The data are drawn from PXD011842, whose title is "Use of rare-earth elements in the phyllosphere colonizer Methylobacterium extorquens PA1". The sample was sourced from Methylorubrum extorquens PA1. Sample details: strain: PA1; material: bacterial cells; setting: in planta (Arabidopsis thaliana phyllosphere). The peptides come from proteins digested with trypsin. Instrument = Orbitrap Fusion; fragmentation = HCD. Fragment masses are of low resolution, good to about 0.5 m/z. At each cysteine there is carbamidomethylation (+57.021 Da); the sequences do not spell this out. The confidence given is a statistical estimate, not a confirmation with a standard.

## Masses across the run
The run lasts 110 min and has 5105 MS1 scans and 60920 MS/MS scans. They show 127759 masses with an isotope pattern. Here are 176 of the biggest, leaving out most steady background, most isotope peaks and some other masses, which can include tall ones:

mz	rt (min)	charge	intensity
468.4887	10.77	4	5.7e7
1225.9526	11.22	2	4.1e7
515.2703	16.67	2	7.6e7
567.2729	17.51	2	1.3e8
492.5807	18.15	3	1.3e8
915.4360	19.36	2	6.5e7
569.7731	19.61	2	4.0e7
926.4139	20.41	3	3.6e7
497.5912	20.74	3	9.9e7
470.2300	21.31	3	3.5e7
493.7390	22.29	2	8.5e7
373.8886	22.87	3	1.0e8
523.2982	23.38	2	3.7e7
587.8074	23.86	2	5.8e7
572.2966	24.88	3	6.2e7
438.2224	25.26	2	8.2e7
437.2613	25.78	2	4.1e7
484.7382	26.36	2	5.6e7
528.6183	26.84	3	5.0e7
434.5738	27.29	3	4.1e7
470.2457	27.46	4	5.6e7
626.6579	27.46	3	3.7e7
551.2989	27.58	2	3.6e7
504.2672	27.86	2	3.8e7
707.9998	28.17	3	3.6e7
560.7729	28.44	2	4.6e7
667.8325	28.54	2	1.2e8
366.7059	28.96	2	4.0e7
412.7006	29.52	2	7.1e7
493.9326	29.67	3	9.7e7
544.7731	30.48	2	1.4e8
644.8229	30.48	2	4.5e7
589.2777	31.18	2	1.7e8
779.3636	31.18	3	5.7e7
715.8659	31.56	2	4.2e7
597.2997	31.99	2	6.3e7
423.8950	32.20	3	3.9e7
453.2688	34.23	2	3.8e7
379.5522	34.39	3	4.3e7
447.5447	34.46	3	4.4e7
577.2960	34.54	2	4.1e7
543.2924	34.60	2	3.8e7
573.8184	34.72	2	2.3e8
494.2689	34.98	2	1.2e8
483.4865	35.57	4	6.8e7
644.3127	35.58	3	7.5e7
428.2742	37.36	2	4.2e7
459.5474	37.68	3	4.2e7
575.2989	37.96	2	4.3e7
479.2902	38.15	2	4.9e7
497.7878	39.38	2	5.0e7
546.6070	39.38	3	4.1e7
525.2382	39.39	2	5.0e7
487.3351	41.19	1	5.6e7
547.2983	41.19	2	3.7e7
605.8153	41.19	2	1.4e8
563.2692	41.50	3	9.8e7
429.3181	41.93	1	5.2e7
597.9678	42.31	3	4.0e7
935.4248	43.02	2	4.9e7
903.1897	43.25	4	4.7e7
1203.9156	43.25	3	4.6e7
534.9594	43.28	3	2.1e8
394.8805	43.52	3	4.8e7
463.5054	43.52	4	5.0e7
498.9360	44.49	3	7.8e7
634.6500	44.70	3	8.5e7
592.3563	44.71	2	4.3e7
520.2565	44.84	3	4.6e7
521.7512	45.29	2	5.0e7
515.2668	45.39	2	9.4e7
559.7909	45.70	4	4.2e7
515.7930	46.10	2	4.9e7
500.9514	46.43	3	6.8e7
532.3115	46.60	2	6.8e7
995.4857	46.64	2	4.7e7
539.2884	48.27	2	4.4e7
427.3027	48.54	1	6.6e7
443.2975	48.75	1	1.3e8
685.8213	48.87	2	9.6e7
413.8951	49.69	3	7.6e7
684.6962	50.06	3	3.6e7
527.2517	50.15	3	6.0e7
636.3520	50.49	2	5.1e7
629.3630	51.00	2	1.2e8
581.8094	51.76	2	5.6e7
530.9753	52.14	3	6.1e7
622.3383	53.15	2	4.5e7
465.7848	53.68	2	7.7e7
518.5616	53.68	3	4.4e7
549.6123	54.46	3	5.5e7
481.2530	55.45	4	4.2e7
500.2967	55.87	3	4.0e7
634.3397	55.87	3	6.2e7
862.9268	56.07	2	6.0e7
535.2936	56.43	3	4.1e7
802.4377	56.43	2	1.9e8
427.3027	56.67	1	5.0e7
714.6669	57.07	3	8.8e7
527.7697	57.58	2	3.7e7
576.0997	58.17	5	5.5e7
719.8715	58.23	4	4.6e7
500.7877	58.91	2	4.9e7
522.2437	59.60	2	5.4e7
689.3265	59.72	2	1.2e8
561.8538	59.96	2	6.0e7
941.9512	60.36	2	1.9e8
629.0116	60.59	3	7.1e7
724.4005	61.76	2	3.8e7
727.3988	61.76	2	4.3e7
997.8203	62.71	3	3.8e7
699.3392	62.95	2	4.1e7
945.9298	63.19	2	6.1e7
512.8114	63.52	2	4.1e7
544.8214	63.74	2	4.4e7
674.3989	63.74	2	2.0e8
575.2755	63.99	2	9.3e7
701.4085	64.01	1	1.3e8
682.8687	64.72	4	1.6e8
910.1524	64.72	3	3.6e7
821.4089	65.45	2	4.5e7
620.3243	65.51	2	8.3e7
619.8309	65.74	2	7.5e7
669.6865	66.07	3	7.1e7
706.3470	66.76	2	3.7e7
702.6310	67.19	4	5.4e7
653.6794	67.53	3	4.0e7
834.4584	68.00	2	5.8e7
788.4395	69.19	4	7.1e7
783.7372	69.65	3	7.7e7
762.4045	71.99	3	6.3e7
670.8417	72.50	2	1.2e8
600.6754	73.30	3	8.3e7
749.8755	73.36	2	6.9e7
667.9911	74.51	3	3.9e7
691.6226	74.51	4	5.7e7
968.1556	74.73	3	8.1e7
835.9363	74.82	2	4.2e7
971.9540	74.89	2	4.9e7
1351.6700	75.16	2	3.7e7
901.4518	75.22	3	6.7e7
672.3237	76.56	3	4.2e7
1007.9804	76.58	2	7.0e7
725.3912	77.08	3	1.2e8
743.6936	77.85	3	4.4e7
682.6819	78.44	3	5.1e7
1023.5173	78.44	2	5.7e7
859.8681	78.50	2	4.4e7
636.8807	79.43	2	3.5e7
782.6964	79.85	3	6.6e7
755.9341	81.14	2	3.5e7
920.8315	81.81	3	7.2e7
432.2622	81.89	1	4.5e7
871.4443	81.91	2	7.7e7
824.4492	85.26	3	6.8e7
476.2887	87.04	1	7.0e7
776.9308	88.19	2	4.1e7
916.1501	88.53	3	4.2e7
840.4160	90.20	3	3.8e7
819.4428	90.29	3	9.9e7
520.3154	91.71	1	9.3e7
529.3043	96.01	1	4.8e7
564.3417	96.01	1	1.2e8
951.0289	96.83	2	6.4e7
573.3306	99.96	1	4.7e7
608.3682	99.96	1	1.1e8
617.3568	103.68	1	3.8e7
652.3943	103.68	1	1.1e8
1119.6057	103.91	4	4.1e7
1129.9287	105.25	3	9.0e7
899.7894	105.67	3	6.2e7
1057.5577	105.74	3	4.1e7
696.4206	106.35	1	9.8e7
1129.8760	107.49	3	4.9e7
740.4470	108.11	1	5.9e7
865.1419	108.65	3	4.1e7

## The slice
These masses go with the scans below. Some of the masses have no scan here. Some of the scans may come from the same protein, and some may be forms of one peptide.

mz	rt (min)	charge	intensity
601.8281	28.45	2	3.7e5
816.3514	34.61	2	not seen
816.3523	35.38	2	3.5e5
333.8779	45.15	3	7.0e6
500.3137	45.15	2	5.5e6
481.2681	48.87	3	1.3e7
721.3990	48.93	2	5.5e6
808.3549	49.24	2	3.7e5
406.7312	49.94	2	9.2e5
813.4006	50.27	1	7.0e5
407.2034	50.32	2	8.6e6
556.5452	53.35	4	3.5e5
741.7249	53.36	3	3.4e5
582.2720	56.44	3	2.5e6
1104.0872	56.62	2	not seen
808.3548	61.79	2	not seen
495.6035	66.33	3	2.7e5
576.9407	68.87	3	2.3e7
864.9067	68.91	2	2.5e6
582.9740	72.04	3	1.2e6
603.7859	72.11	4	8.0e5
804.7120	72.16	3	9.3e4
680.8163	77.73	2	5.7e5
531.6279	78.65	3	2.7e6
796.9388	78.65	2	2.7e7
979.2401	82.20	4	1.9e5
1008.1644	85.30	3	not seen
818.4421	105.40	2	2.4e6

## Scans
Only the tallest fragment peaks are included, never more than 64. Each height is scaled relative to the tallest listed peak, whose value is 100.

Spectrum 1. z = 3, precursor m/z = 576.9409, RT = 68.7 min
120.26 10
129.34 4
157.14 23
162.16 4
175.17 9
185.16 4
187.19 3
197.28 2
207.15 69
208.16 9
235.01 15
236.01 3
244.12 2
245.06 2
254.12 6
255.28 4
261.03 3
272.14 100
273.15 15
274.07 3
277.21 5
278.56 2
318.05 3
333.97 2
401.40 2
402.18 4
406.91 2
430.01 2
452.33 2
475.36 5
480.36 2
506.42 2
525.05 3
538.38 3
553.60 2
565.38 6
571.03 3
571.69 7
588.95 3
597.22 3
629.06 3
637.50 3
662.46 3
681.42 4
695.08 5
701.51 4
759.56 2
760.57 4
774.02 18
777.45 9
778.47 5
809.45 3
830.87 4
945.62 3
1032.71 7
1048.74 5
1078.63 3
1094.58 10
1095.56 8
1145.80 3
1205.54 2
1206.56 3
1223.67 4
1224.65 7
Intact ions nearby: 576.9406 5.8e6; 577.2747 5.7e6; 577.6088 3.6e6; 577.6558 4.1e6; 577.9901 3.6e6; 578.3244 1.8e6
Peptide: SFEGMEPAAFFKDPR
Match probability: 98%
Runners-up: none found
From: STAS/SEC14 domain-containing protein (BK022_08725, A0A1S1P1V3, Methylorubrum extorquens)
Assigned peaks:
* 175.17 = y(1)+
* 272.14 = y(2)+
* 662.46 = y(5)+
* 809.45 = y(6)+
* 1048.74 = y(9)+
* 525.05 = y(9)++
* 235.01 = b(2)+
* 681.42 = b(6)+
* 157.14 = y(1)-H2O+
* 207.15 = a(2)+
* 120.26 = immonium F

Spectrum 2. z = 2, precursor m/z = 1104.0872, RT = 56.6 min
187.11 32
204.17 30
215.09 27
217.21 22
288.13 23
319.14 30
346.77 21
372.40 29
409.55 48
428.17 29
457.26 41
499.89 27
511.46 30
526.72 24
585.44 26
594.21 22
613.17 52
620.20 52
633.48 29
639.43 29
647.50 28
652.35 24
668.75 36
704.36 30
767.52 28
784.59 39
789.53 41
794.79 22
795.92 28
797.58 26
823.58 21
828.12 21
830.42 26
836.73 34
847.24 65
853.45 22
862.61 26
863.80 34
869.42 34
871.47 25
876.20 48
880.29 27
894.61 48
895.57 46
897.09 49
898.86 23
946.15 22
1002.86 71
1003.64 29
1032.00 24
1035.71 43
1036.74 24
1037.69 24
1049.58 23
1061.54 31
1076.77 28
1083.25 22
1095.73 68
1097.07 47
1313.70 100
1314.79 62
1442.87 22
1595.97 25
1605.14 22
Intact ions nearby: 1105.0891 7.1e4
Peptide: MLTYEKKPDSAIAEIVVDGK
Match probability: 90%
Runners-up: none found
From: STAS/SEC14 domain-containing protein (BK022_08725, A0A1S1P1V3, Methylorubrum extorquens)
Assigned peaks:
* 204.17 = y(2)+
* 319.14 = y(3)+
* 830.42 = y(8)+
* 1313.70 = y(13)+
* 894.61 = b(7)+
* 789.53 = b(14)++
* 1002.86 = b(18)++
* 620.20 = b(5)-H2O+
* 217.21 = a(2)+
* 1314.79 = y(13)+ iso1

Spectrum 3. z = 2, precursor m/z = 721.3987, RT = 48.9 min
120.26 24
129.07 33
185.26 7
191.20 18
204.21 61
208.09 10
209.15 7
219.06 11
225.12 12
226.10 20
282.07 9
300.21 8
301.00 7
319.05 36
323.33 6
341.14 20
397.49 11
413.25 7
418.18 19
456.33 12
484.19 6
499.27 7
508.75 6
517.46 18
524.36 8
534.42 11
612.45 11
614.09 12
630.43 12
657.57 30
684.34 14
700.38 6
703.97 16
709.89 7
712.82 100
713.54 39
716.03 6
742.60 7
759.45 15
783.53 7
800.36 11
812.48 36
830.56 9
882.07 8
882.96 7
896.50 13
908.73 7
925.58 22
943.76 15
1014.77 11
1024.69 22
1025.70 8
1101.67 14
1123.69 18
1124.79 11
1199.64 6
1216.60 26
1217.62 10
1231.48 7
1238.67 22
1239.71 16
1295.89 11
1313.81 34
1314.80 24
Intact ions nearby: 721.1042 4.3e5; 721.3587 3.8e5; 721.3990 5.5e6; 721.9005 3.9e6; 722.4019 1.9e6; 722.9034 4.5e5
Compared with scan 2, this peptide measures about 765.38 Da lighter. The peaks in common include scan 2's y(2)+, y(3)+, y(8)+ and y(13)+.
Peptide: KPDSAIAEIVVDGK
Match probability: 99%
Runners-up: none found
From: STAS/SEC14 domain-containing protein (BK022_08725, A0A1S1P1V3, Methylorubrum extorquens)
Assigned peaks:
* 204.21 = y(2)+
* 319.05 = y(3)+
* 418.18 = y(4)+
* 517.46 = y(5)+
* 630.43 = y(6)+
* 759.45 = y(7)+
* 830.56 = y(8)+
* 943.76 = y(9)+
* 1014.77 = y(10)+
* 1101.67 = y(11)+
* 1216.60 = y(12)+
* 1313.81 = y(13)+
* 657.57 = y(13)++
* 226.10 = b(2)+
* 341.14 = b(3)+
* 612.45 = b(6)+
* 812.48 = b(8)+
* 925.58 = b(9)+
* 1024.69 = b(10)+
* 1123.69 = b(11)+
* 1238.67 = b(12)+
* 1295.89 = b(13)+
* 129.07 = y(1)-H2O+
* 742.60 = y(7)-NH3+
* 1199.64 = y(12)-NH3+
* 208.09 = b(2)-H2O+
* 323.33 = b(3)-H2O+
* 712.82 = p-H2O++
* 1025.70 = b(10)+ iso1
* 1124.79 = b(11)+ iso1
* 1217.62 = y(12)+ iso1
* 1239.71 = b(12)+ iso1
* 1314.80 = y(13)+ iso1

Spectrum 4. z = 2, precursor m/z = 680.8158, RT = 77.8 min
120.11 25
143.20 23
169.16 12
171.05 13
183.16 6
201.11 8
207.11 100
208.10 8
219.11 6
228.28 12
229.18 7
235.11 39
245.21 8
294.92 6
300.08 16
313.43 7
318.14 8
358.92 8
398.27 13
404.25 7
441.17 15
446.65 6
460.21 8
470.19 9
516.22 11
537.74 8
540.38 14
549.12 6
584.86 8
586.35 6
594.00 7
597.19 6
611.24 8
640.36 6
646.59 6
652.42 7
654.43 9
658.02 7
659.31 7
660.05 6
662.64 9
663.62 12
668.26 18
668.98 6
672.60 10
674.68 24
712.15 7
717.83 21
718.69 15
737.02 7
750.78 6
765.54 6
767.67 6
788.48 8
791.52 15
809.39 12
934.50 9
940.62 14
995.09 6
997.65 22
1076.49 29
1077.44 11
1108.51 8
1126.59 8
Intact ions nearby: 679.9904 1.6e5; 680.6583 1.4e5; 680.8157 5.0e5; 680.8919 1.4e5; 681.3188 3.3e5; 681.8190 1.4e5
Peptide: SFEGMEPAAFFK
Match probability: 90%
Runners-up: none found
From: STAS/SEC14 domain-containing protein (BK022_08725, A0A1S1P1V3, Methylorubrum extorquens)
Assigned peaks:
* 441.17 = y(3)+
* 809.39 = y(7)+
* 940.62 = y(8)+
* 997.65 = y(9)+
* 1126.59 = y(10)+
* 235.11 = b(2)+
* 1108.51 = y(10)-H2O+
* 207.11 = a(2)+
* 120.11 = immonium F

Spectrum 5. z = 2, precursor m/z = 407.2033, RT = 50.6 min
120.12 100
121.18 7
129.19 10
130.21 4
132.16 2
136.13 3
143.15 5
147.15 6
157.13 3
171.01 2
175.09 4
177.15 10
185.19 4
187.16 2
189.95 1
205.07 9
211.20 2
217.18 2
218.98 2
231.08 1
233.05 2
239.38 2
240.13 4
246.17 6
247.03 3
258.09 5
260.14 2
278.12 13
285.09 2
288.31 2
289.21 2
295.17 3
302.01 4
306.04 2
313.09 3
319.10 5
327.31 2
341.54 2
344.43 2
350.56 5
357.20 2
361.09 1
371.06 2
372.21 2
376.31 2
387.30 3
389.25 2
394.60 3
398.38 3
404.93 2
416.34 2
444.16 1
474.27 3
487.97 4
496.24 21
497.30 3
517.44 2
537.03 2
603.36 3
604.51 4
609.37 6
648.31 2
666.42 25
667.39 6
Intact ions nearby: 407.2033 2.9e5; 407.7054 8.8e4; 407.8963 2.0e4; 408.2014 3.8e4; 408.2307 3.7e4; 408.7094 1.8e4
Peptide: FGISMMK
Match probability: 99%
Runners-up: none found
From: STAS/SEC14 domain-containing protein (BK022_08725, A0A1S1P1V3, Methylorubrum extorquens)
Assigned peaks:
* 147.15 = y(1)+
* 278.12 = y(2)+
* 496.24 = y(4)+
* 609.37 = y(5)+
* 666.42 = y(6)+
* 205.07 = b(2)+
* 129.19 = y(1)-H2O+
* 260.14 = y(2)-H2O+
* 387.30 = b(4)-H2O+
* 177.15 = a(2)+
* 497.30 = y(4)+ iso1

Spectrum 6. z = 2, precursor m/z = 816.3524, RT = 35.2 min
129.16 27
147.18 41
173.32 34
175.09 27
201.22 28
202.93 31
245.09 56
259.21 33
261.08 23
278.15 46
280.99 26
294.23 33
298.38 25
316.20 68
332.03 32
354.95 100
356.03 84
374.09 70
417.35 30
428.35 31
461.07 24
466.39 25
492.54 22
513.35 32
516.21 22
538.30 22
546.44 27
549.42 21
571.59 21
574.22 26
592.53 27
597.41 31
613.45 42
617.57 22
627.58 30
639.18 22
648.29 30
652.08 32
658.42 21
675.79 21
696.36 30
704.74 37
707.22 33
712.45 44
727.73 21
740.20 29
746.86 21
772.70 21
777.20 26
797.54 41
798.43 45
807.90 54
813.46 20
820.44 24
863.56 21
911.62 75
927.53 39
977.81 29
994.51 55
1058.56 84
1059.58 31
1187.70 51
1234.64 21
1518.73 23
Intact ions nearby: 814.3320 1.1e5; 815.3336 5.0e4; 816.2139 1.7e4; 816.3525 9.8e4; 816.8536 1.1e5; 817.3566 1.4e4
Peptide: ISDEEMNTVM(ox)TAM(ox)K
Match probability: 80%
Runners-up: ISDEEM(ox)NTVM(ox)TAMK [10%]; ISDEEM(ox)NTVMTAM(ox)K [5%]
These differ only in where the modification sits.
From: STAS/SEC14 domain-containing protein (BK022_08725, A0A1S1P1V3, Methylorubrum extorquens)
Assigned peaks (top candidate):
* 147.18 = y(1)+
* 294.23 = y(2)+
* 466.39 = y(4)+
* 613.45 = y(5)+
* 712.45 = y(6)+
* 813.46 = y(7)+
* 927.53 = y(8)+
* 1058.56 = y(9)+
* 1187.70 = y(10)+
* 1518.73 = y(13)+
* 201.22 = b(2)+
* 316.20 = b(3)+
* 574.22 = b(5)+
* 129.16 = y(1)-H2O+
* 173.32 = a(2)+
* 417.35 = a(4)+
* 1059.58 = y(9)+ iso1

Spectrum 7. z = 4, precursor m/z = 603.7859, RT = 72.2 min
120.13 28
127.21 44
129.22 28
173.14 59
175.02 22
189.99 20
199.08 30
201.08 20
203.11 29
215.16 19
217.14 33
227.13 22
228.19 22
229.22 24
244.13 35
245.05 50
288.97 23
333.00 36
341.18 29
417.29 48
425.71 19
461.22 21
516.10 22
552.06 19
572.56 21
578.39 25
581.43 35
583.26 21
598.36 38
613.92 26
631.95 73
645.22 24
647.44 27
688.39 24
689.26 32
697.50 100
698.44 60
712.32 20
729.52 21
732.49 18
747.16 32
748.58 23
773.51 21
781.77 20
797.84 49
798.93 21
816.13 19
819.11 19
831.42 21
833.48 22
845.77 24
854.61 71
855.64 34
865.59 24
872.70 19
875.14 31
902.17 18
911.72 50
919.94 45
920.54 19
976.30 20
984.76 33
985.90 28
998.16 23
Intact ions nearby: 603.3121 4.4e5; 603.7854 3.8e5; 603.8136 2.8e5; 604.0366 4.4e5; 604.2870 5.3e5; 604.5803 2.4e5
Peptide: ISDEEMNTVMTAMKADLDKGGR
Match probability: 99%
Runners-up: none found
From: STAS/SEC14 domain-containing protein (BK022_08725, A0A1S1P1V3, Methylorubrum extorquens)
Assigned peaks:
* 175.02 = y(1)+
* 288.97 = y(3)+
* 417.29 = y(4)+
* 645.22 = y(6)+
* 831.42 = y(8)+
* 581.43 = y(11)++
* 631.95 = y(12)++
* 697.50 = y(13)++
* 747.16 = y(14)++
* 797.84 = y(15)++
* 854.61 = y(16)++
* 919.94 = y(17)++
* 613.92 = y(17)+++
* 984.76 = y(18)++
* 201.08 = b(2)+
* 215.16 = y(2)-NH3+
* 173.14 = a(2)+

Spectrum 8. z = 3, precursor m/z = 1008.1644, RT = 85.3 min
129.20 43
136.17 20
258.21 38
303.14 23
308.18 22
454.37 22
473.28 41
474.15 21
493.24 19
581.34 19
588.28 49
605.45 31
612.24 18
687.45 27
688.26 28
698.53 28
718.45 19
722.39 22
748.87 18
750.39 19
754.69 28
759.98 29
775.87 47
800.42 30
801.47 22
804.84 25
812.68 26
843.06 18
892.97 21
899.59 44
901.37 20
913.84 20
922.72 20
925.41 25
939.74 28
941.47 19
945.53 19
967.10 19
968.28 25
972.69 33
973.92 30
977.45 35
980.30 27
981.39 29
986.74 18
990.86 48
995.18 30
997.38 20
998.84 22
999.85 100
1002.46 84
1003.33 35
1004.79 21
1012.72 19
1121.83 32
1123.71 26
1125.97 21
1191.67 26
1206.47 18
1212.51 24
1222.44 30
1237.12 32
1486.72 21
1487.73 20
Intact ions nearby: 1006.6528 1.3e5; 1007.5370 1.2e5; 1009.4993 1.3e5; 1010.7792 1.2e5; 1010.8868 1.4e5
Against scan 3, the neutral mass is about 1580.69 Da heavier. Shared peaks include scan 3's b(6)+, b(9)+ and b(11)+.
Peptide: KPDSAIAEIVVDGKISDEEMNTVMTAMK
Match probability: 90%
Runners-up: none found
From: STAS/SEC14 domain-containing protein (BK022_08725, A0A1S1P1V3, Methylorubrum extorquens)
Assigned peaks:
* 581.34 = y(5)+
* 1486.72 = y(13)+
* 800.42 = y(14)++
* 892.97 = y(16)++
* 999.85 = y(18)++
* 1206.47 = y(22)++
* 612.24 = b(6)+
* 925.41 = b(9)+
* 1123.71 = b(11)+
* 812.68 = b(16)++
* 998.84 = b(19)++
* 1121.83 = b(21)++
* 129.20 = y(1)-H2O+
* 941.47 = y(17)-H2O++
* 759.98 = b(15)-H2O++
* 1002.46 = p-H2O+++
* 1487.73 = y(13)+ iso1

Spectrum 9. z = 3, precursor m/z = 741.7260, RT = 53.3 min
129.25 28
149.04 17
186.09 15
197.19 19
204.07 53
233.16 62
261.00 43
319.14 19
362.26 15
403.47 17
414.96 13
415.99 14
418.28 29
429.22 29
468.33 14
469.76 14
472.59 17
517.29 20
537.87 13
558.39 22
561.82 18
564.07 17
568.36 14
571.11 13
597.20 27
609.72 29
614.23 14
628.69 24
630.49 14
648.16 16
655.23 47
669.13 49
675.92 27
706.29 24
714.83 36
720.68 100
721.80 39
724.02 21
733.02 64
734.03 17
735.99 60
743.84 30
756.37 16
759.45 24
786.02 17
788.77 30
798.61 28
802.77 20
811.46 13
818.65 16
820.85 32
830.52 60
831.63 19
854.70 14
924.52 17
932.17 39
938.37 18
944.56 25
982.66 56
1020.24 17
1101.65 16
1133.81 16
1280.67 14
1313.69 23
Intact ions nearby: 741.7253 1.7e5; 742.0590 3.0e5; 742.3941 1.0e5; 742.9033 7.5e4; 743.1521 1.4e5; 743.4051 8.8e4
Compared with scan 2, this peptide measures about 16.00 Da heavier. Recurring here: that scan's y(2)+, y(3)+, y(8)+ and y(13)+.
Peptide: M(ox)LTYEKKPDSAIAEIVVDGK
Match probability: 99%
Runners-up: none found
From: STAS/SEC14 domain-containing protein (BK022_08725, A0A1S1P1V3, Methylorubrum extorquens)
Assigned peaks:
* 204.07 = y(2)+
* 319.14 = y(3)+
* 418.28 = y(4)+
* 517.29 = y(5)+
* 630.49 = y(6)+
* 759.45 = y(7)+
* 830.52 = y(8)+
* 415.99 = y(8)++
* 1101.65 = y(11)+
* 1313.69 = y(13)+
* 655.23 = y(18)+++
* 261.00 = b(2)+
* 362.26 = b(3)+
* 561.82 = b(9)++
* 1280.67 = b(11)+
* 733.02 = b(13)++
* 186.09 = y(2)-H2O+
* 724.02 = b(13)-H2O++
* 233.16 = a(2)+
* 735.99 = p-H2O+++
* 831.63 = y(8)+ iso1

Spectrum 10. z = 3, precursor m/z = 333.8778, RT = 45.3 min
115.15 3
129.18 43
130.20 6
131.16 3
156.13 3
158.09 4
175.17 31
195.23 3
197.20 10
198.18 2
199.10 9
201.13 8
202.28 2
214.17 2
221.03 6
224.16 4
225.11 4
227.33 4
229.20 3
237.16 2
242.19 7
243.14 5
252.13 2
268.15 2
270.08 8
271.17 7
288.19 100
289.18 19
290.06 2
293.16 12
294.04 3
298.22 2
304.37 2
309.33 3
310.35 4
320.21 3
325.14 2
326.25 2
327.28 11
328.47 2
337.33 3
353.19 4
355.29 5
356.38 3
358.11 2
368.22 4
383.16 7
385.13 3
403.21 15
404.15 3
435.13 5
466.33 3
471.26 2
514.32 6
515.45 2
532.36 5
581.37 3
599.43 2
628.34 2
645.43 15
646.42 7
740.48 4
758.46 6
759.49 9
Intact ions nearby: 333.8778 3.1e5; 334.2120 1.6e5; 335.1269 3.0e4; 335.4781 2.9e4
Peptide: IKLLEDIR
Match probability: 99%
Runners-up: none found
From: STAS/SEC14 domain-containing protein (BK022_08725, A0A1S1P1V3, Methylorubrum extorquens)
Assigned peaks:
* 175.17 = y(1)+
* 288.19 = y(2)+
* 403.21 = y(3)+
* 532.36 = y(4)+
* 645.43 = y(5)+
* 758.46 = y(6)+
* 242.19 = b(2)+
* 355.29 = b(3)+
* 158.09 = y(1)-NH3+
* 224.16 = b(2)-H2O+
* 337.33 = b(3)-H2O+
* 214.17 = a(2)+
* 327.28 = a(3)+
* 404.15 = y(3)+ iso1
* 646.42 = y(5)+ iso1

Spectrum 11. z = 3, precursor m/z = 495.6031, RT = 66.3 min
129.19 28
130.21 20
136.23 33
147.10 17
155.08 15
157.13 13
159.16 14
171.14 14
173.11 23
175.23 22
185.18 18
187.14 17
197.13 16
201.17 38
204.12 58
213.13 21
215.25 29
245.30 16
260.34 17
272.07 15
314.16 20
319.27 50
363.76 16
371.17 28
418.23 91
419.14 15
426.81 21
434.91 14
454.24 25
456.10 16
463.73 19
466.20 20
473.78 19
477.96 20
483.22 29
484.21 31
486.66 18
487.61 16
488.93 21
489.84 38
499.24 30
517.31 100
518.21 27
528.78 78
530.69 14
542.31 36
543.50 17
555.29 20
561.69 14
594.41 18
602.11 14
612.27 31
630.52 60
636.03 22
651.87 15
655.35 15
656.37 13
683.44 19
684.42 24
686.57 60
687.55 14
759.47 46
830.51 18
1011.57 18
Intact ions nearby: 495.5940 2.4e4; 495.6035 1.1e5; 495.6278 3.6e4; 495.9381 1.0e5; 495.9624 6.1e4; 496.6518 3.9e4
Against scan 3, this peptide measures about 43.00 Da heavier. The peaks in common include scan 3's y(2)+, y(3)+, y(4)+, y(5)+, y(6)+, y(7)+ and y(8)+. Shifted by that mass: that scan's b(6)+ to 655.35.
Peptide: (carb)-KPDSAIAEIVVDGK
Match probability: 80%
Runners-up: none found
From: STAS/SEC14 domain-containing protein (BK022_08725, A0A1S1P1V3, Methylorubrum extorquens), if the peptide is right
Assigned peaks:
* 147.10 = y(1)+
* 204.12 = y(2)+
* 319.27 = y(3)+
* 418.23 = y(4)+
* 517.31 = y(5)+
* 630.52 = y(6)+
* 759.47 = y(7)+
* 830.51 = y(8)+
* 542.31 = b(5)+
* 655.35 = b(6)+
* 363.76 = b(7)++
* 129.19 = y(1)-H2O+
* 187.14 = y(2)-NH3+
* 454.24 = b(4)-NH3+
* 489.84 = p-H2O+++
* 419.14 = y(4)+ iso1
* 518.21 = y(5)+ iso1
* 543.50 = b(5)+ iso1

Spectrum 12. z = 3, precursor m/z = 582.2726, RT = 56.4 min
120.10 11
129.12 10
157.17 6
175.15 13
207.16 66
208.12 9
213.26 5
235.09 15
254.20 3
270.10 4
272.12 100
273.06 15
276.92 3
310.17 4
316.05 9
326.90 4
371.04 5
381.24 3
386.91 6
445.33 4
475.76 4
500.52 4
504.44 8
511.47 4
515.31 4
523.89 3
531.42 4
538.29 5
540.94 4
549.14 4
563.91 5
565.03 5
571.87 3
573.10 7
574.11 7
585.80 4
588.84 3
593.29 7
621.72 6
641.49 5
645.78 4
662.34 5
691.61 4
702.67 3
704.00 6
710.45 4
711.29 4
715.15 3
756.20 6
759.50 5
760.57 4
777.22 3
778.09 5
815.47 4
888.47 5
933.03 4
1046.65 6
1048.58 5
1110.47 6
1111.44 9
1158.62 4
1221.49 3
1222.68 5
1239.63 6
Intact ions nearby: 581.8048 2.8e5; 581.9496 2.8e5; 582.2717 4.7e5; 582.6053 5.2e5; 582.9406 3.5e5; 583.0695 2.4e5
Relative to scan 1, the neutral mass is about 16.00 Da heavier. The peaks in common include scan 1's b(2)+, y(1)+, y(2)+, y(5)+ and y(9)+.
Peptide: SFEGM(ox)EPAAFFKDPR
Match probability: 99%
Runners-up: none found
From: STAS/SEC14 domain-containing protein (BK022_08725, A0A1S1P1V3, Methylorubrum extorquens)
Assigned peaks:
* 175.15 = y(1)+
* 272.12 = y(2)+
* 515.31 = y(4)+
* 662.34 = y(5)+
* 1048.58 = y(9)+
* 235.09 = b(2)+
* 207.16 = a(2)+
* 120.10 = immonium F

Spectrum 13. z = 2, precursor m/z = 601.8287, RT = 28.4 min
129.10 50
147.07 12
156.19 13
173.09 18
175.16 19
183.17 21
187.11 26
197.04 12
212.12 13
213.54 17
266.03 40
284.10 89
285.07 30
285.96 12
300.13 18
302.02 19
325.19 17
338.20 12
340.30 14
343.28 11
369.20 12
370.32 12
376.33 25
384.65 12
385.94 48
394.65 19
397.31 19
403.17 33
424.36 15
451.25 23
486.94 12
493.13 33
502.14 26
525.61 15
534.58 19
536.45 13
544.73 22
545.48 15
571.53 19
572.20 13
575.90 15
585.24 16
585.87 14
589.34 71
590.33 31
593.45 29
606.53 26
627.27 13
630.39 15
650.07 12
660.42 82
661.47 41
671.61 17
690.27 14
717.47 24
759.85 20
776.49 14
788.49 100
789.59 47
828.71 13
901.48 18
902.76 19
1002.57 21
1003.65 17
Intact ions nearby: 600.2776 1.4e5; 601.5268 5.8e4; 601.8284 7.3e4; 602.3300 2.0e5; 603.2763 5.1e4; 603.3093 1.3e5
Peptide: VTTIQASVGNGR
Match probability: 99%
Runners-up: none found
From: Lipid kinase (BK022_25010, A0A1S1P400, Methylorubrum extorquens)
Assigned peaks:
* 175.16 = y(1)+
* 403.17 = y(4)+
* 589.34 = y(6)+
* 660.42 = y(7)+
* 788.49 = y(8)+
* 901.48 = y(9)+
* 451.25 = y(9)++
* 1002.57 = y(10)+
* 302.02 = b(3)+
* 183.17 = b(2)-H2O+
* 284.10 = b(3)-H2O+
* 397.31 = b(4)-H2O+
* 173.09 = a(2)+
* 502.14 = y(5)+ or y(10)++
* 590.33 = y(6)+ iso1
* 661.47 = y(7)+ iso1
* 789.59 = y(8)+ iso1
* 1003.65 = y(10)+ iso1

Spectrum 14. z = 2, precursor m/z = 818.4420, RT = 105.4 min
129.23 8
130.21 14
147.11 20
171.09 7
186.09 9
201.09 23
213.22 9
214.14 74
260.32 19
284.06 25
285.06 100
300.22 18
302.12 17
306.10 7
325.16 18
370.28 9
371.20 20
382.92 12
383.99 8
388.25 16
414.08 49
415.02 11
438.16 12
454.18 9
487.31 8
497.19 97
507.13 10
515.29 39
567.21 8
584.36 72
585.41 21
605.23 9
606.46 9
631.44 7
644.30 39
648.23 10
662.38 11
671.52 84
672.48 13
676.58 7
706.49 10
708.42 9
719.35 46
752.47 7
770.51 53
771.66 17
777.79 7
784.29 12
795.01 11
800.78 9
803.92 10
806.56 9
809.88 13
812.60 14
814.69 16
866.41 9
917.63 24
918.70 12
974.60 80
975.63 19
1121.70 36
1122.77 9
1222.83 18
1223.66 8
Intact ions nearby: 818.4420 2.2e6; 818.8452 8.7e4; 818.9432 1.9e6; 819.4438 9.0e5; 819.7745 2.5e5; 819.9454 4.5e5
Peptide: (carb)-AVAETFGFVSPVQIK
Match probability: 90%
Runners-up: none found
From: STAS/SEC14 domain-containing protein (BK022_08725, A0A1S1P1V3, Methylorubrum extorquens)
Assigned peaks:
* 147.11 = y(1)+
* 260.32 = y(2)+
* 388.25 = y(3)+
* 487.31 = y(4)+
* 584.36 = y(5)+
* 671.52 = y(6)+
* 770.51 = y(7)+
* 917.63 = y(8)+
* 974.60 = y(9)+
* 1121.70 = y(10)+
* 1222.83 = y(11)+
* 676.58 = y(12)++
* 214.14 = b(2)+
* 285.06 = b(3)+
* 414.08 = b(4)+
* 515.29 = b(5)+
* 662.38 = b(6)+
* 719.35 = b(7)+
* 866.41 = b(8)+
* 129.23 = y(1)-H2O+
* 130.21 = y(1)-NH3+
* 370.28 = y(3)-H2O+
* 371.20 = y(3)-NH3+
* 752.47 = y(7)-H2O+
* 497.19 = b(5)-H2O+
* 644.30 = b(6)-H2O+
* 186.09 = a(2)+
* 415.02 = b(4)+ iso1
* 585.41 = y(5)+ iso1
* 672.48 = y(6)+ iso1
* 771.66 = y(7)+ iso1
* 918.70 = y(8)+ iso1
* 975.63 = y(9)+ iso1
* 1122.77 = y(10)+ iso1
* 1223.66 = y(11)+ iso1

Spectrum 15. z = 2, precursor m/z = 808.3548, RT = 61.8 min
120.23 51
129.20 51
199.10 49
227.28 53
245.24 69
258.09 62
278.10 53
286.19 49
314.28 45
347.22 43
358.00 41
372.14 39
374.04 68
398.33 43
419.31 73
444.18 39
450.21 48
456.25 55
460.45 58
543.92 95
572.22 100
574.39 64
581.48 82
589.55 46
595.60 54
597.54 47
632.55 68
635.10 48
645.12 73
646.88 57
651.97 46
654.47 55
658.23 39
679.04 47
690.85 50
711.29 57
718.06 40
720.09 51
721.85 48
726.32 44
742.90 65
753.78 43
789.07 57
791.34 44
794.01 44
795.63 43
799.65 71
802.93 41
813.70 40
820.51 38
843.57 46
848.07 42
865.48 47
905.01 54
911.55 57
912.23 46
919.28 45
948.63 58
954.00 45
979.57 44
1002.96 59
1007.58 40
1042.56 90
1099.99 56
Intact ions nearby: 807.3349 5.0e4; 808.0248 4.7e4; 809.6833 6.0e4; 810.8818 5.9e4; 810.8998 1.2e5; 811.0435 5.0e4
Peptide: ISDEEMNTVM(ox)TAMK
Match probability: 75%
Runners-up: ISDEEM(ox)NTVMTAMK [10%]
These differ only in where the modification sits.
From: STAS/SEC14 domain-containing protein (BK022_08725, A0A1S1P1V3, Methylorubrum extorquens)
Assigned peaks (top candidate):
* 278.10 = y(2)+
* 450.21 = y(4)+
* 597.54 = y(5)+
* 911.55 = y(8)+
* 1042.56 = y(9)+
* 574.39 = b(5)+
* 129.20 = y(1)-H2O+
* 799.65 = p-H2O++

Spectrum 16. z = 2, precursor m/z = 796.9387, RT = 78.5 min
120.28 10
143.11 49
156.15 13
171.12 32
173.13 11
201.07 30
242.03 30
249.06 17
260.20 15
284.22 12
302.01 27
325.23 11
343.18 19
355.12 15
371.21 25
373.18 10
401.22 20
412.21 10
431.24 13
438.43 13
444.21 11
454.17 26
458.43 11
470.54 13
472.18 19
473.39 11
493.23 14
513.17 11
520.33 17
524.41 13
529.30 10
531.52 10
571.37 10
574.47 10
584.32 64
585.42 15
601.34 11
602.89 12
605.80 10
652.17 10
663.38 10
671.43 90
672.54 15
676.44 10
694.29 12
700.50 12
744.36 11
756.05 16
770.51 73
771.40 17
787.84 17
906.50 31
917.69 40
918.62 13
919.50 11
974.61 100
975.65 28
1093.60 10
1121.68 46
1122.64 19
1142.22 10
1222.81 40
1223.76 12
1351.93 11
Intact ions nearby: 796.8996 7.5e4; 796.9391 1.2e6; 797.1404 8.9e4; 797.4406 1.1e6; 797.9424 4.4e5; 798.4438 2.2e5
Compared with scan 14, this peptide measures about 43.01 Da lighter. Recurring here: that scan's y(2)+, y(5)+, y(6)+, y(7)+, y(8)+, y(9)+, y(10)+ and y(11)+. Shifted by that mass: that scan's b(2)+ to 171.12, b(3)+ to 242.03, b(4)+ to 371.21, b(5)+ to 472.18.
Peptide: AVAETFGFVSPVQIK
Match probability: 99%
Runners-up: none found
From: STAS/SEC14 domain-containing protein (BK022_08725, A0A1S1P1V3, Methylorubrum extorquens)
Assigned peaks:
* 260.20 = y(2)+
* 584.32 = y(5)+
* 671.43 = y(6)+
* 770.51 = y(7)+
* 917.69 = y(8)+
* 974.61 = y(9)+
* 1121.68 = y(10)+
* 1222.81 = y(11)+
* 171.12 = b(2)+
* 242.03 = b(3)+
* 371.21 = b(4)+
* 472.18 = b(5)+
* 454.17 = b(5)-H2O+
* 601.34 = b(6)-H2O+
* 143.11 = a(2)+
* 343.18 = a(4)+
* 444.21 = a(5)+
* 676.44 = b(7)+ or y(12)++
* 787.84 = p-H2O++
* 585.42 = y(5)+ iso1
* 672.54 = y(6)+ iso1
* 771.40 = y(7)+ iso1
* 918.62 = y(8)+ iso1
* 975.65 = y(9)+ iso1
* 1122.64 = y(10)+ iso1
* 1223.76 = y(11)+ iso1

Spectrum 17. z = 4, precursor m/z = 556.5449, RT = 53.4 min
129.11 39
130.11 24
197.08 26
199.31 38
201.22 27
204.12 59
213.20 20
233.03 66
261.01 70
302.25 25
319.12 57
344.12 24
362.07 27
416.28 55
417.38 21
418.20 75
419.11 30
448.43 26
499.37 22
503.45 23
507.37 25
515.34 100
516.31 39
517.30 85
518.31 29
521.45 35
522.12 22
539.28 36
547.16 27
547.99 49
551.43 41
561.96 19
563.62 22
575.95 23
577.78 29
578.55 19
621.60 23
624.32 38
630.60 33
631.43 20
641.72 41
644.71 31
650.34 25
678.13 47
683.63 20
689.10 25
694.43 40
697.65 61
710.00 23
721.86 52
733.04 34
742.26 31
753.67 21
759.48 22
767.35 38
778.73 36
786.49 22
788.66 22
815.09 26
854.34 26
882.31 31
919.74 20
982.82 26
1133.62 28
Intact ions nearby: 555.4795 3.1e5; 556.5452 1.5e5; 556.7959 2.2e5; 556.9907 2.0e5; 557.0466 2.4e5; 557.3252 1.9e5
Same neutral mass as scan 9, in a different charge state and at about the same time. Shared peaks include scan 9's b(3)+, b(9)++, b(13)++, y(2)+, y(3)+, y(4)+, y(5)+ and y(7)+.
Peptide: M(ox)LTYEKKPDSAIAEIVVDGK
Match probability: 99%
Runners-up: none found
From: STAS/SEC14 domain-containing protein (BK022_08725, A0A1S1P1V3, Methylorubrum extorquens)
Assigned peaks:
* 204.12 = y(2)+
* 319.12 = y(3)+
* 418.20 = y(4)+
* 517.30 = y(5)+
* 759.48 = y(7)+
* 551.43 = y(11)++
* 721.86 = y(14)++
* 621.60 = y(17)+++
* 261.01 = b(2)+
* 362.07 = b(3)+
* 561.96 = b(9)++
* 697.65 = b(12)++
* 733.04 = b(13)++
* 854.34 = b(15)++
* 129.11 = y(1)-H2O+
* 344.12 = b(3)-H2O+
* 233.03 = a(2)+
* 419.11 = y(4)+ iso1
* 518.31 = y(5)+ iso1

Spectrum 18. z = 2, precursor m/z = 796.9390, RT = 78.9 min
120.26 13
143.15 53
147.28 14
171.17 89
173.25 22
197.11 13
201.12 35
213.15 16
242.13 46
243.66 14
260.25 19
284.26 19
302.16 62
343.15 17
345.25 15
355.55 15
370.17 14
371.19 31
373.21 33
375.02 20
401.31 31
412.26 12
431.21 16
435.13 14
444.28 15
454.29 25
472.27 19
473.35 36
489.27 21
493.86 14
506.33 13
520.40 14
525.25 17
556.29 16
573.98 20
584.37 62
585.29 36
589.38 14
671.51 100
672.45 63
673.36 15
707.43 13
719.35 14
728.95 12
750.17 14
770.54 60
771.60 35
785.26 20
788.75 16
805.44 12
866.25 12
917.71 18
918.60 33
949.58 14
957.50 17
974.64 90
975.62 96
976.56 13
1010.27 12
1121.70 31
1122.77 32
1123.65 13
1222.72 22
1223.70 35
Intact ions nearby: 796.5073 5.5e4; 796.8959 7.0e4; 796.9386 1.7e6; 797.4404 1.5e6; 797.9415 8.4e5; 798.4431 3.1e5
The same precursor as scan 16 and at about the same time. Shared peaks include scan 16's y(2)+, y(5)+, y(6)+, y(7)+, y(8)+, y(9)+, y(10)+ and y(11)+.
Peptide: AVAETFGFVSPVQIK
Match probability: 99%
Runners-up: none found
From: STAS/SEC14 domain-containing protein (BK022_08725, A0A1S1P1V3, Methylorubrum extorquens)
Assigned peaks:
* 147.28 = y(1)+
* 260.25 = y(2)+
* 584.37 = y(5)+
* 671.51 = y(6)+
* 770.54 = y(7)+
* 917.71 = y(8)+
* 974.64 = y(9)+
* 1121.70 = y(10)+
* 1222.72 = y(11)+
* 171.17 = b(2)+
* 242.13 = b(3)+
* 371.19 = b(4)+
* 472.27 = b(5)+
* 454.29 = b(5)-H2O+
* 805.44 = b(8)-H2O+
* 143.15 = a(2)+
* 343.15 = a(4)+
* 444.28 = a(5)+
* 120.26 = immonium F
* 771.60 = y(7)+ iso1

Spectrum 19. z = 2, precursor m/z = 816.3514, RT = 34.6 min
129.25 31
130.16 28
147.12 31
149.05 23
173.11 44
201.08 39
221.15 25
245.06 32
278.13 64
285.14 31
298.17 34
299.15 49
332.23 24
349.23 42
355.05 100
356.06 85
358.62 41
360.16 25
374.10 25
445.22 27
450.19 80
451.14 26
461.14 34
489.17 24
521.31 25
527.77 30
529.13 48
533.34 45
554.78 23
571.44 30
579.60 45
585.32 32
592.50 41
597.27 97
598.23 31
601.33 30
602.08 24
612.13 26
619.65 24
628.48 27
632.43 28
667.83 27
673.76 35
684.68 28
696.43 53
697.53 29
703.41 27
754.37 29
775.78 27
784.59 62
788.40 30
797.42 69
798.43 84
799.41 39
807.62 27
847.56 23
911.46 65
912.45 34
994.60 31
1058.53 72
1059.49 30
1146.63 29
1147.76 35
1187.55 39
Peptide: ISDEEM(ox)NTVM(ox)TAMK
Match probability: 99%
Runners-up: none found
From: STAS/SEC14 domain-containing protein (BK022_08725, A0A1S1P1V3, Methylorubrum extorquens)
Assigned peaks:
* 147.12 = y(1)+
* 278.13 = y(2)+
* 349.23 = y(3)+
* 450.19 = y(4)+
* 597.27 = y(5)+
* 696.43 = y(6)+
* 797.42 = y(7)+
* 911.46 = y(8)+
* 1058.53 = y(9)+
* 1187.55 = y(10)+
* 201.08 = b(2)+
* 445.22 = b(4)+
* 332.23 = y(3)-NH3+
* 298.17 = b(3)-H2O+
* 703.41 = b(6)-H2O+
* 173.11 = a(2)+
* 807.62 = p-H2O++
* 451.14 = y(4)+ iso1
* 598.23 = y(5)+ iso1
* 697.53 = y(6)+ iso1
* 912.45 = y(8)+ iso1
* 1059.49 = y(9)+ iso1

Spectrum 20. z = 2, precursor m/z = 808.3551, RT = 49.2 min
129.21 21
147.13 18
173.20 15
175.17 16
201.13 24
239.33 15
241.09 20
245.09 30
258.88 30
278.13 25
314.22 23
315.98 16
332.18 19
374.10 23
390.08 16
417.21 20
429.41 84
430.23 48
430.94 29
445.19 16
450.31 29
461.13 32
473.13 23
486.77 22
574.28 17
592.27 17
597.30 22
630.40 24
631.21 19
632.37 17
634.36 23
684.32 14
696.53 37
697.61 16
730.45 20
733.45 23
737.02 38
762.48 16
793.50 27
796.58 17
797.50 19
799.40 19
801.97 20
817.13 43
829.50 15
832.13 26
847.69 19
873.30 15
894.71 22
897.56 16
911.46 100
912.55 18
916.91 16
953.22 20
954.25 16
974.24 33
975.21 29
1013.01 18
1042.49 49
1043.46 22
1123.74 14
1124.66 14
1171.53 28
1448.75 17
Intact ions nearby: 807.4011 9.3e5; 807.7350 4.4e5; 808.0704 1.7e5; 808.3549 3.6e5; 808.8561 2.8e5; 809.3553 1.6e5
Relative to scan 19, the neutral mass is about 15.99 Da lighter. The peaks in common include scan 19's b(4)+, y(1)+, y(2)+, y(4)+, y(5)+, y(6)+, y(7)+ and y(8)+. Moved by the same mass: that scan's y(9)+ to 1042.49, y(10)+ to 1171.53.
Peptide: ISDEEMNTVM(ox)TAMK
Match probability: 99%
Runners-up: none found
From: STAS/SEC14 domain-containing protein (BK022_08725, A0A1S1P1V3, Methylorubrum extorquens)
Assigned peaks:
* 147.13 = y(1)+
* 278.13 = y(2)+
* 450.31 = y(4)+
* 597.30 = y(5)+
* 696.53 = y(6)+
* 797.50 = y(7)+
* 911.46 = y(8)+
* 1042.49 = y(9)+
* 1171.53 = y(10)+
* 201.13 = b(2)+
* 445.19 = b(4)+
* 574.28 = b(5)+
* 129.21 = y(1)-H2O+
* 332.18 = y(3)-NH3+
* 173.20 = a(2)+
* 417.21 = a(4)+
* 799.40 = p-H2O++
* 697.61 = y(6)+ iso1
* 912.55 = y(8)+ iso1
* 1043.46 = y(9)+ iso1

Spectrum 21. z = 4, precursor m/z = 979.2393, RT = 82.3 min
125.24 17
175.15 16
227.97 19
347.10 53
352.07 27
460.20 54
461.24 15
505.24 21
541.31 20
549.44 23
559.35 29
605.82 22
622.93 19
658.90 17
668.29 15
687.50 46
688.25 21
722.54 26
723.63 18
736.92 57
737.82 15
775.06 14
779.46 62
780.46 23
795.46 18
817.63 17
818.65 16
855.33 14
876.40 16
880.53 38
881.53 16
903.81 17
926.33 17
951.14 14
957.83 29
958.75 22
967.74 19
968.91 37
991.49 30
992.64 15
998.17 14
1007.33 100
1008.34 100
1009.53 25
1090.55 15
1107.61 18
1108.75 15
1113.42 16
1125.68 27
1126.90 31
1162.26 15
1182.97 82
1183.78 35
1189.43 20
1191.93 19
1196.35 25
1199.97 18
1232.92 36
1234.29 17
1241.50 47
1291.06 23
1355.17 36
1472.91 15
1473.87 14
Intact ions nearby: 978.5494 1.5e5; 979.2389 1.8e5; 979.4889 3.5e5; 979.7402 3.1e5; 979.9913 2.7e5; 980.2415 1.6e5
Peptide: FDPNRHQAMFEVPNTEVPNGTVVQVVQTGYVIGDR
Match probability: 99%
Runners-up: none found
From: Protein GrpE (grpE, B7L041, Methylorubrum extorquens)
Assigned peaks:
* 175.15 = y(1)+
* 347.10 = y(3)+
* 460.20 = y(4)+
* 559.35 = y(5)+
* 722.54 = y(6)+
* 779.46 = y(7)+
* 880.53 = y(8)+
* 1008.34 = y(9)+
* 1107.61 = y(10)+
* 817.63 = y(15)++
* 549.44 = b(9)++
* 622.93 = b(10)++
* 687.50 = b(11)++
* 736.92 = b(12)++
* 957.83 = b(16)++
* 1007.33 = b(17)++
* 1191.93 = b(21)++
* 1241.50 = b(22)++
* 1291.06 = b(23)++
* 903.81 = b(24)+++
* 541.31 = y(5)-H2O+
* 1090.55 = y(10)-NH3+
* 998.17 = b(17)-H2O++
* 461.24 = y(4)+ iso1
* 780.46 = y(7)+ iso1
* 881.53 = y(8)+ iso1
* 1009.53 = y(9)+ iso1
* 1108.75 = y(10)+ iso1

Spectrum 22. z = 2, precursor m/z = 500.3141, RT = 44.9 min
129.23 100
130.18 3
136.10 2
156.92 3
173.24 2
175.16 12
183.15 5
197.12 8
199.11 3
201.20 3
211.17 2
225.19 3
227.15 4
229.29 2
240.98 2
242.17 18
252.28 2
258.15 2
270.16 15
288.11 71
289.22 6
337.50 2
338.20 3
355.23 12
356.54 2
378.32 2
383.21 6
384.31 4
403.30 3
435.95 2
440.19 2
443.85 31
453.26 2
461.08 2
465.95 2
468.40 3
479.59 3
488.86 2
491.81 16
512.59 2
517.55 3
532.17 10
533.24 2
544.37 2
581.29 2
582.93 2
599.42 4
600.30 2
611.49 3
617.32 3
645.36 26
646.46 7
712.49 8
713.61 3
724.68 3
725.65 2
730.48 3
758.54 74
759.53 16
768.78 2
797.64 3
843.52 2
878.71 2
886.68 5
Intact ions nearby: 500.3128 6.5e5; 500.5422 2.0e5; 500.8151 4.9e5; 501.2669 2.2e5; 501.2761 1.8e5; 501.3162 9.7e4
The same neutral mass as scan 10, at another charge and at about the same time. Recurring here: that scan's b(2)+, b(3)+, y(1)+, y(2)+, y(3)+, y(4)+, y(5)+ and y(6)+.
Peptide: IKLLEDIR
Match probability: 99%
Runners-up: none found
From: STAS/SEC14 domain-containing protein (BK022_08725, A0A1S1P1V3, Methylorubrum extorquens)
Assigned peaks:
* 175.16 = y(1)+
* 288.11 = y(2)+
* 403.30 = y(3)+
* 532.17 = y(4)+
* 645.36 = y(5)+
* 758.54 = y(6)+
* 886.68 = y(7)+
* 443.85 = y(7)++
* 242.17 = b(2)+
* 355.23 = b(3)+
* 468.40 = b(4)+
* 712.49 = b(6)+
* 270.16 = y(2)-H2O+
* 225.19 = b(2)-NH3+
* 338.20 = b(3)-NH3+
* 533.24 = y(4)+ iso1
* 646.46 = y(5)+ iso1
* 713.61 = b(6)+ iso1
* 759.53 = y(6)+ iso1

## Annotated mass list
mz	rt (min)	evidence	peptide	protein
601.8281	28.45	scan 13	VTTIQASVGNGR	Lipid kinase (A0A1S1P400)
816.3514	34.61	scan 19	ISDEEM(ox)NTVM(ox)TAMK	STAS/SEC14 domain-containing protein (A0A1S1P1V3)
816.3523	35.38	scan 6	ISDEEMNTVM(ox)TAM(ox)K (site uncertain)	STAS/SEC14 domain-containing protein (A0A1S1P1V3)
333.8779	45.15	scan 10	IKLLEDIR	STAS/SEC14 domain-containing protein (A0A1S1P1V3)
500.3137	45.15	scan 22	IKLLEDIR	STAS/SEC14 domain-containing protein (A0A1S1P1V3)
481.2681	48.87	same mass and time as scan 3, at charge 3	KPDSAIAEIVVDGK	STAS/SEC14 domain-containing protein (A0A1S1P1V3)
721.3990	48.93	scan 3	KPDSAIAEIVVDGK	STAS/SEC14 domain-containing protein (A0A1S1P1V3)
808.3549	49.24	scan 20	ISDEEMNTVM(ox)TAMK	STAS/SEC14 domain-containing protein (A0A1S1P1V3)
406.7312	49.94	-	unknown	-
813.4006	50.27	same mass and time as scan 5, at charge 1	FGISMMK	STAS/SEC14 domain-containing protein (A0A1S1P1V3)
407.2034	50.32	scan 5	FGISMMK	STAS/SEC14 domain-containing protein (A0A1S1P1V3)
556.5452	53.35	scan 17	M(ox)LTYEKKPDSAIAEIVVDGK	STAS/SEC14 domain-containing protein (A0A1S1P1V3)
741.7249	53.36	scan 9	M(ox)LTYEKKPDSAIAEIVVDGK	STAS/SEC14 domain-containing protein (A0A1S1P1V3)
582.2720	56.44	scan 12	SFEGM(ox)EPAAFFKDPR	STAS/SEC14 domain-containing protein (A0A1S1P1V3)
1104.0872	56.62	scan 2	MLTYEKKPDSAIAEIVVDGK	STAS/SEC14 domain-containing protein (A0A1S1P1V3)
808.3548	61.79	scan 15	ISDEEMNTVM(ox)TAMK (site uncertain)	STAS/SEC14 domain-containing protein (A0A1S1P1V3)
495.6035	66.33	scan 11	(carb)-KPDSAIAEIVVDGK (uncertain)	STAS/SEC14 domain-containing protein (A0A1S1P1V3), if the peptide is right
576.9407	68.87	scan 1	SFEGMEPAAFFKDPR	STAS/SEC14 domain-containing protein (A0A1S1P1V3)
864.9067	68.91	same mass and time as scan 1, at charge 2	SFEGMEPAAFFKDPR	STAS/SEC14 domain-containing protein (A0A1S1P1V3)
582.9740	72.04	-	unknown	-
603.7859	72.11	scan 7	ISDEEMNTVMTAMKADLDKGGR	STAS/SEC14 domain-containing protein (A0A1S1P1V3)
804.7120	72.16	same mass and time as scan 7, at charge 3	ISDEEMNTVMTAMKADLDKGGR	STAS/SEC14 domain-containing protein (A0A1S1P1V3)
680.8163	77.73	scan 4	SFEGMEPAAFFK	STAS/SEC14 domain-containing protein (A0A1S1P1V3)
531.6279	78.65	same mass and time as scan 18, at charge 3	AVAETFGFVSPVQIK	STAS/SEC14 domain-containing protein (A0A1S1P1V3)
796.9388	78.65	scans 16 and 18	AVAETFGFVSPVQIK	STAS/SEC14 domain-containing protein (A0A1S1P1V3)
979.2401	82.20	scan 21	FDPNRHQAMFEVPNTEVPNGTVVQVVQTGYVIGDR	grpE
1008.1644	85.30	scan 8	KPDSAIAEIVVDGKISDEEMNTVMTAMK	STAS/SEC14 domain-containing protein (A0A1S1P1V3)
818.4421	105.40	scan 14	(carb)-AVAETFGFVSPVQIK	STAS/SEC14 domain-containing protein (A0A1S1P1V3)

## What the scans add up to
- Scans 1, 2, 3, 4, 5, 6, 7, 8, 9, 10, 12, 14, 15, 16, 17, 18, 19, 20 and 22: 10 peptides of STAS/SEC14 domain-containing protein (BK022_08725, A0A1S1P1V3, Methylorubrum extorquens). These scans cover residues 1-72 and 88-102 of its 120 residues. Scan 11 may belong here too.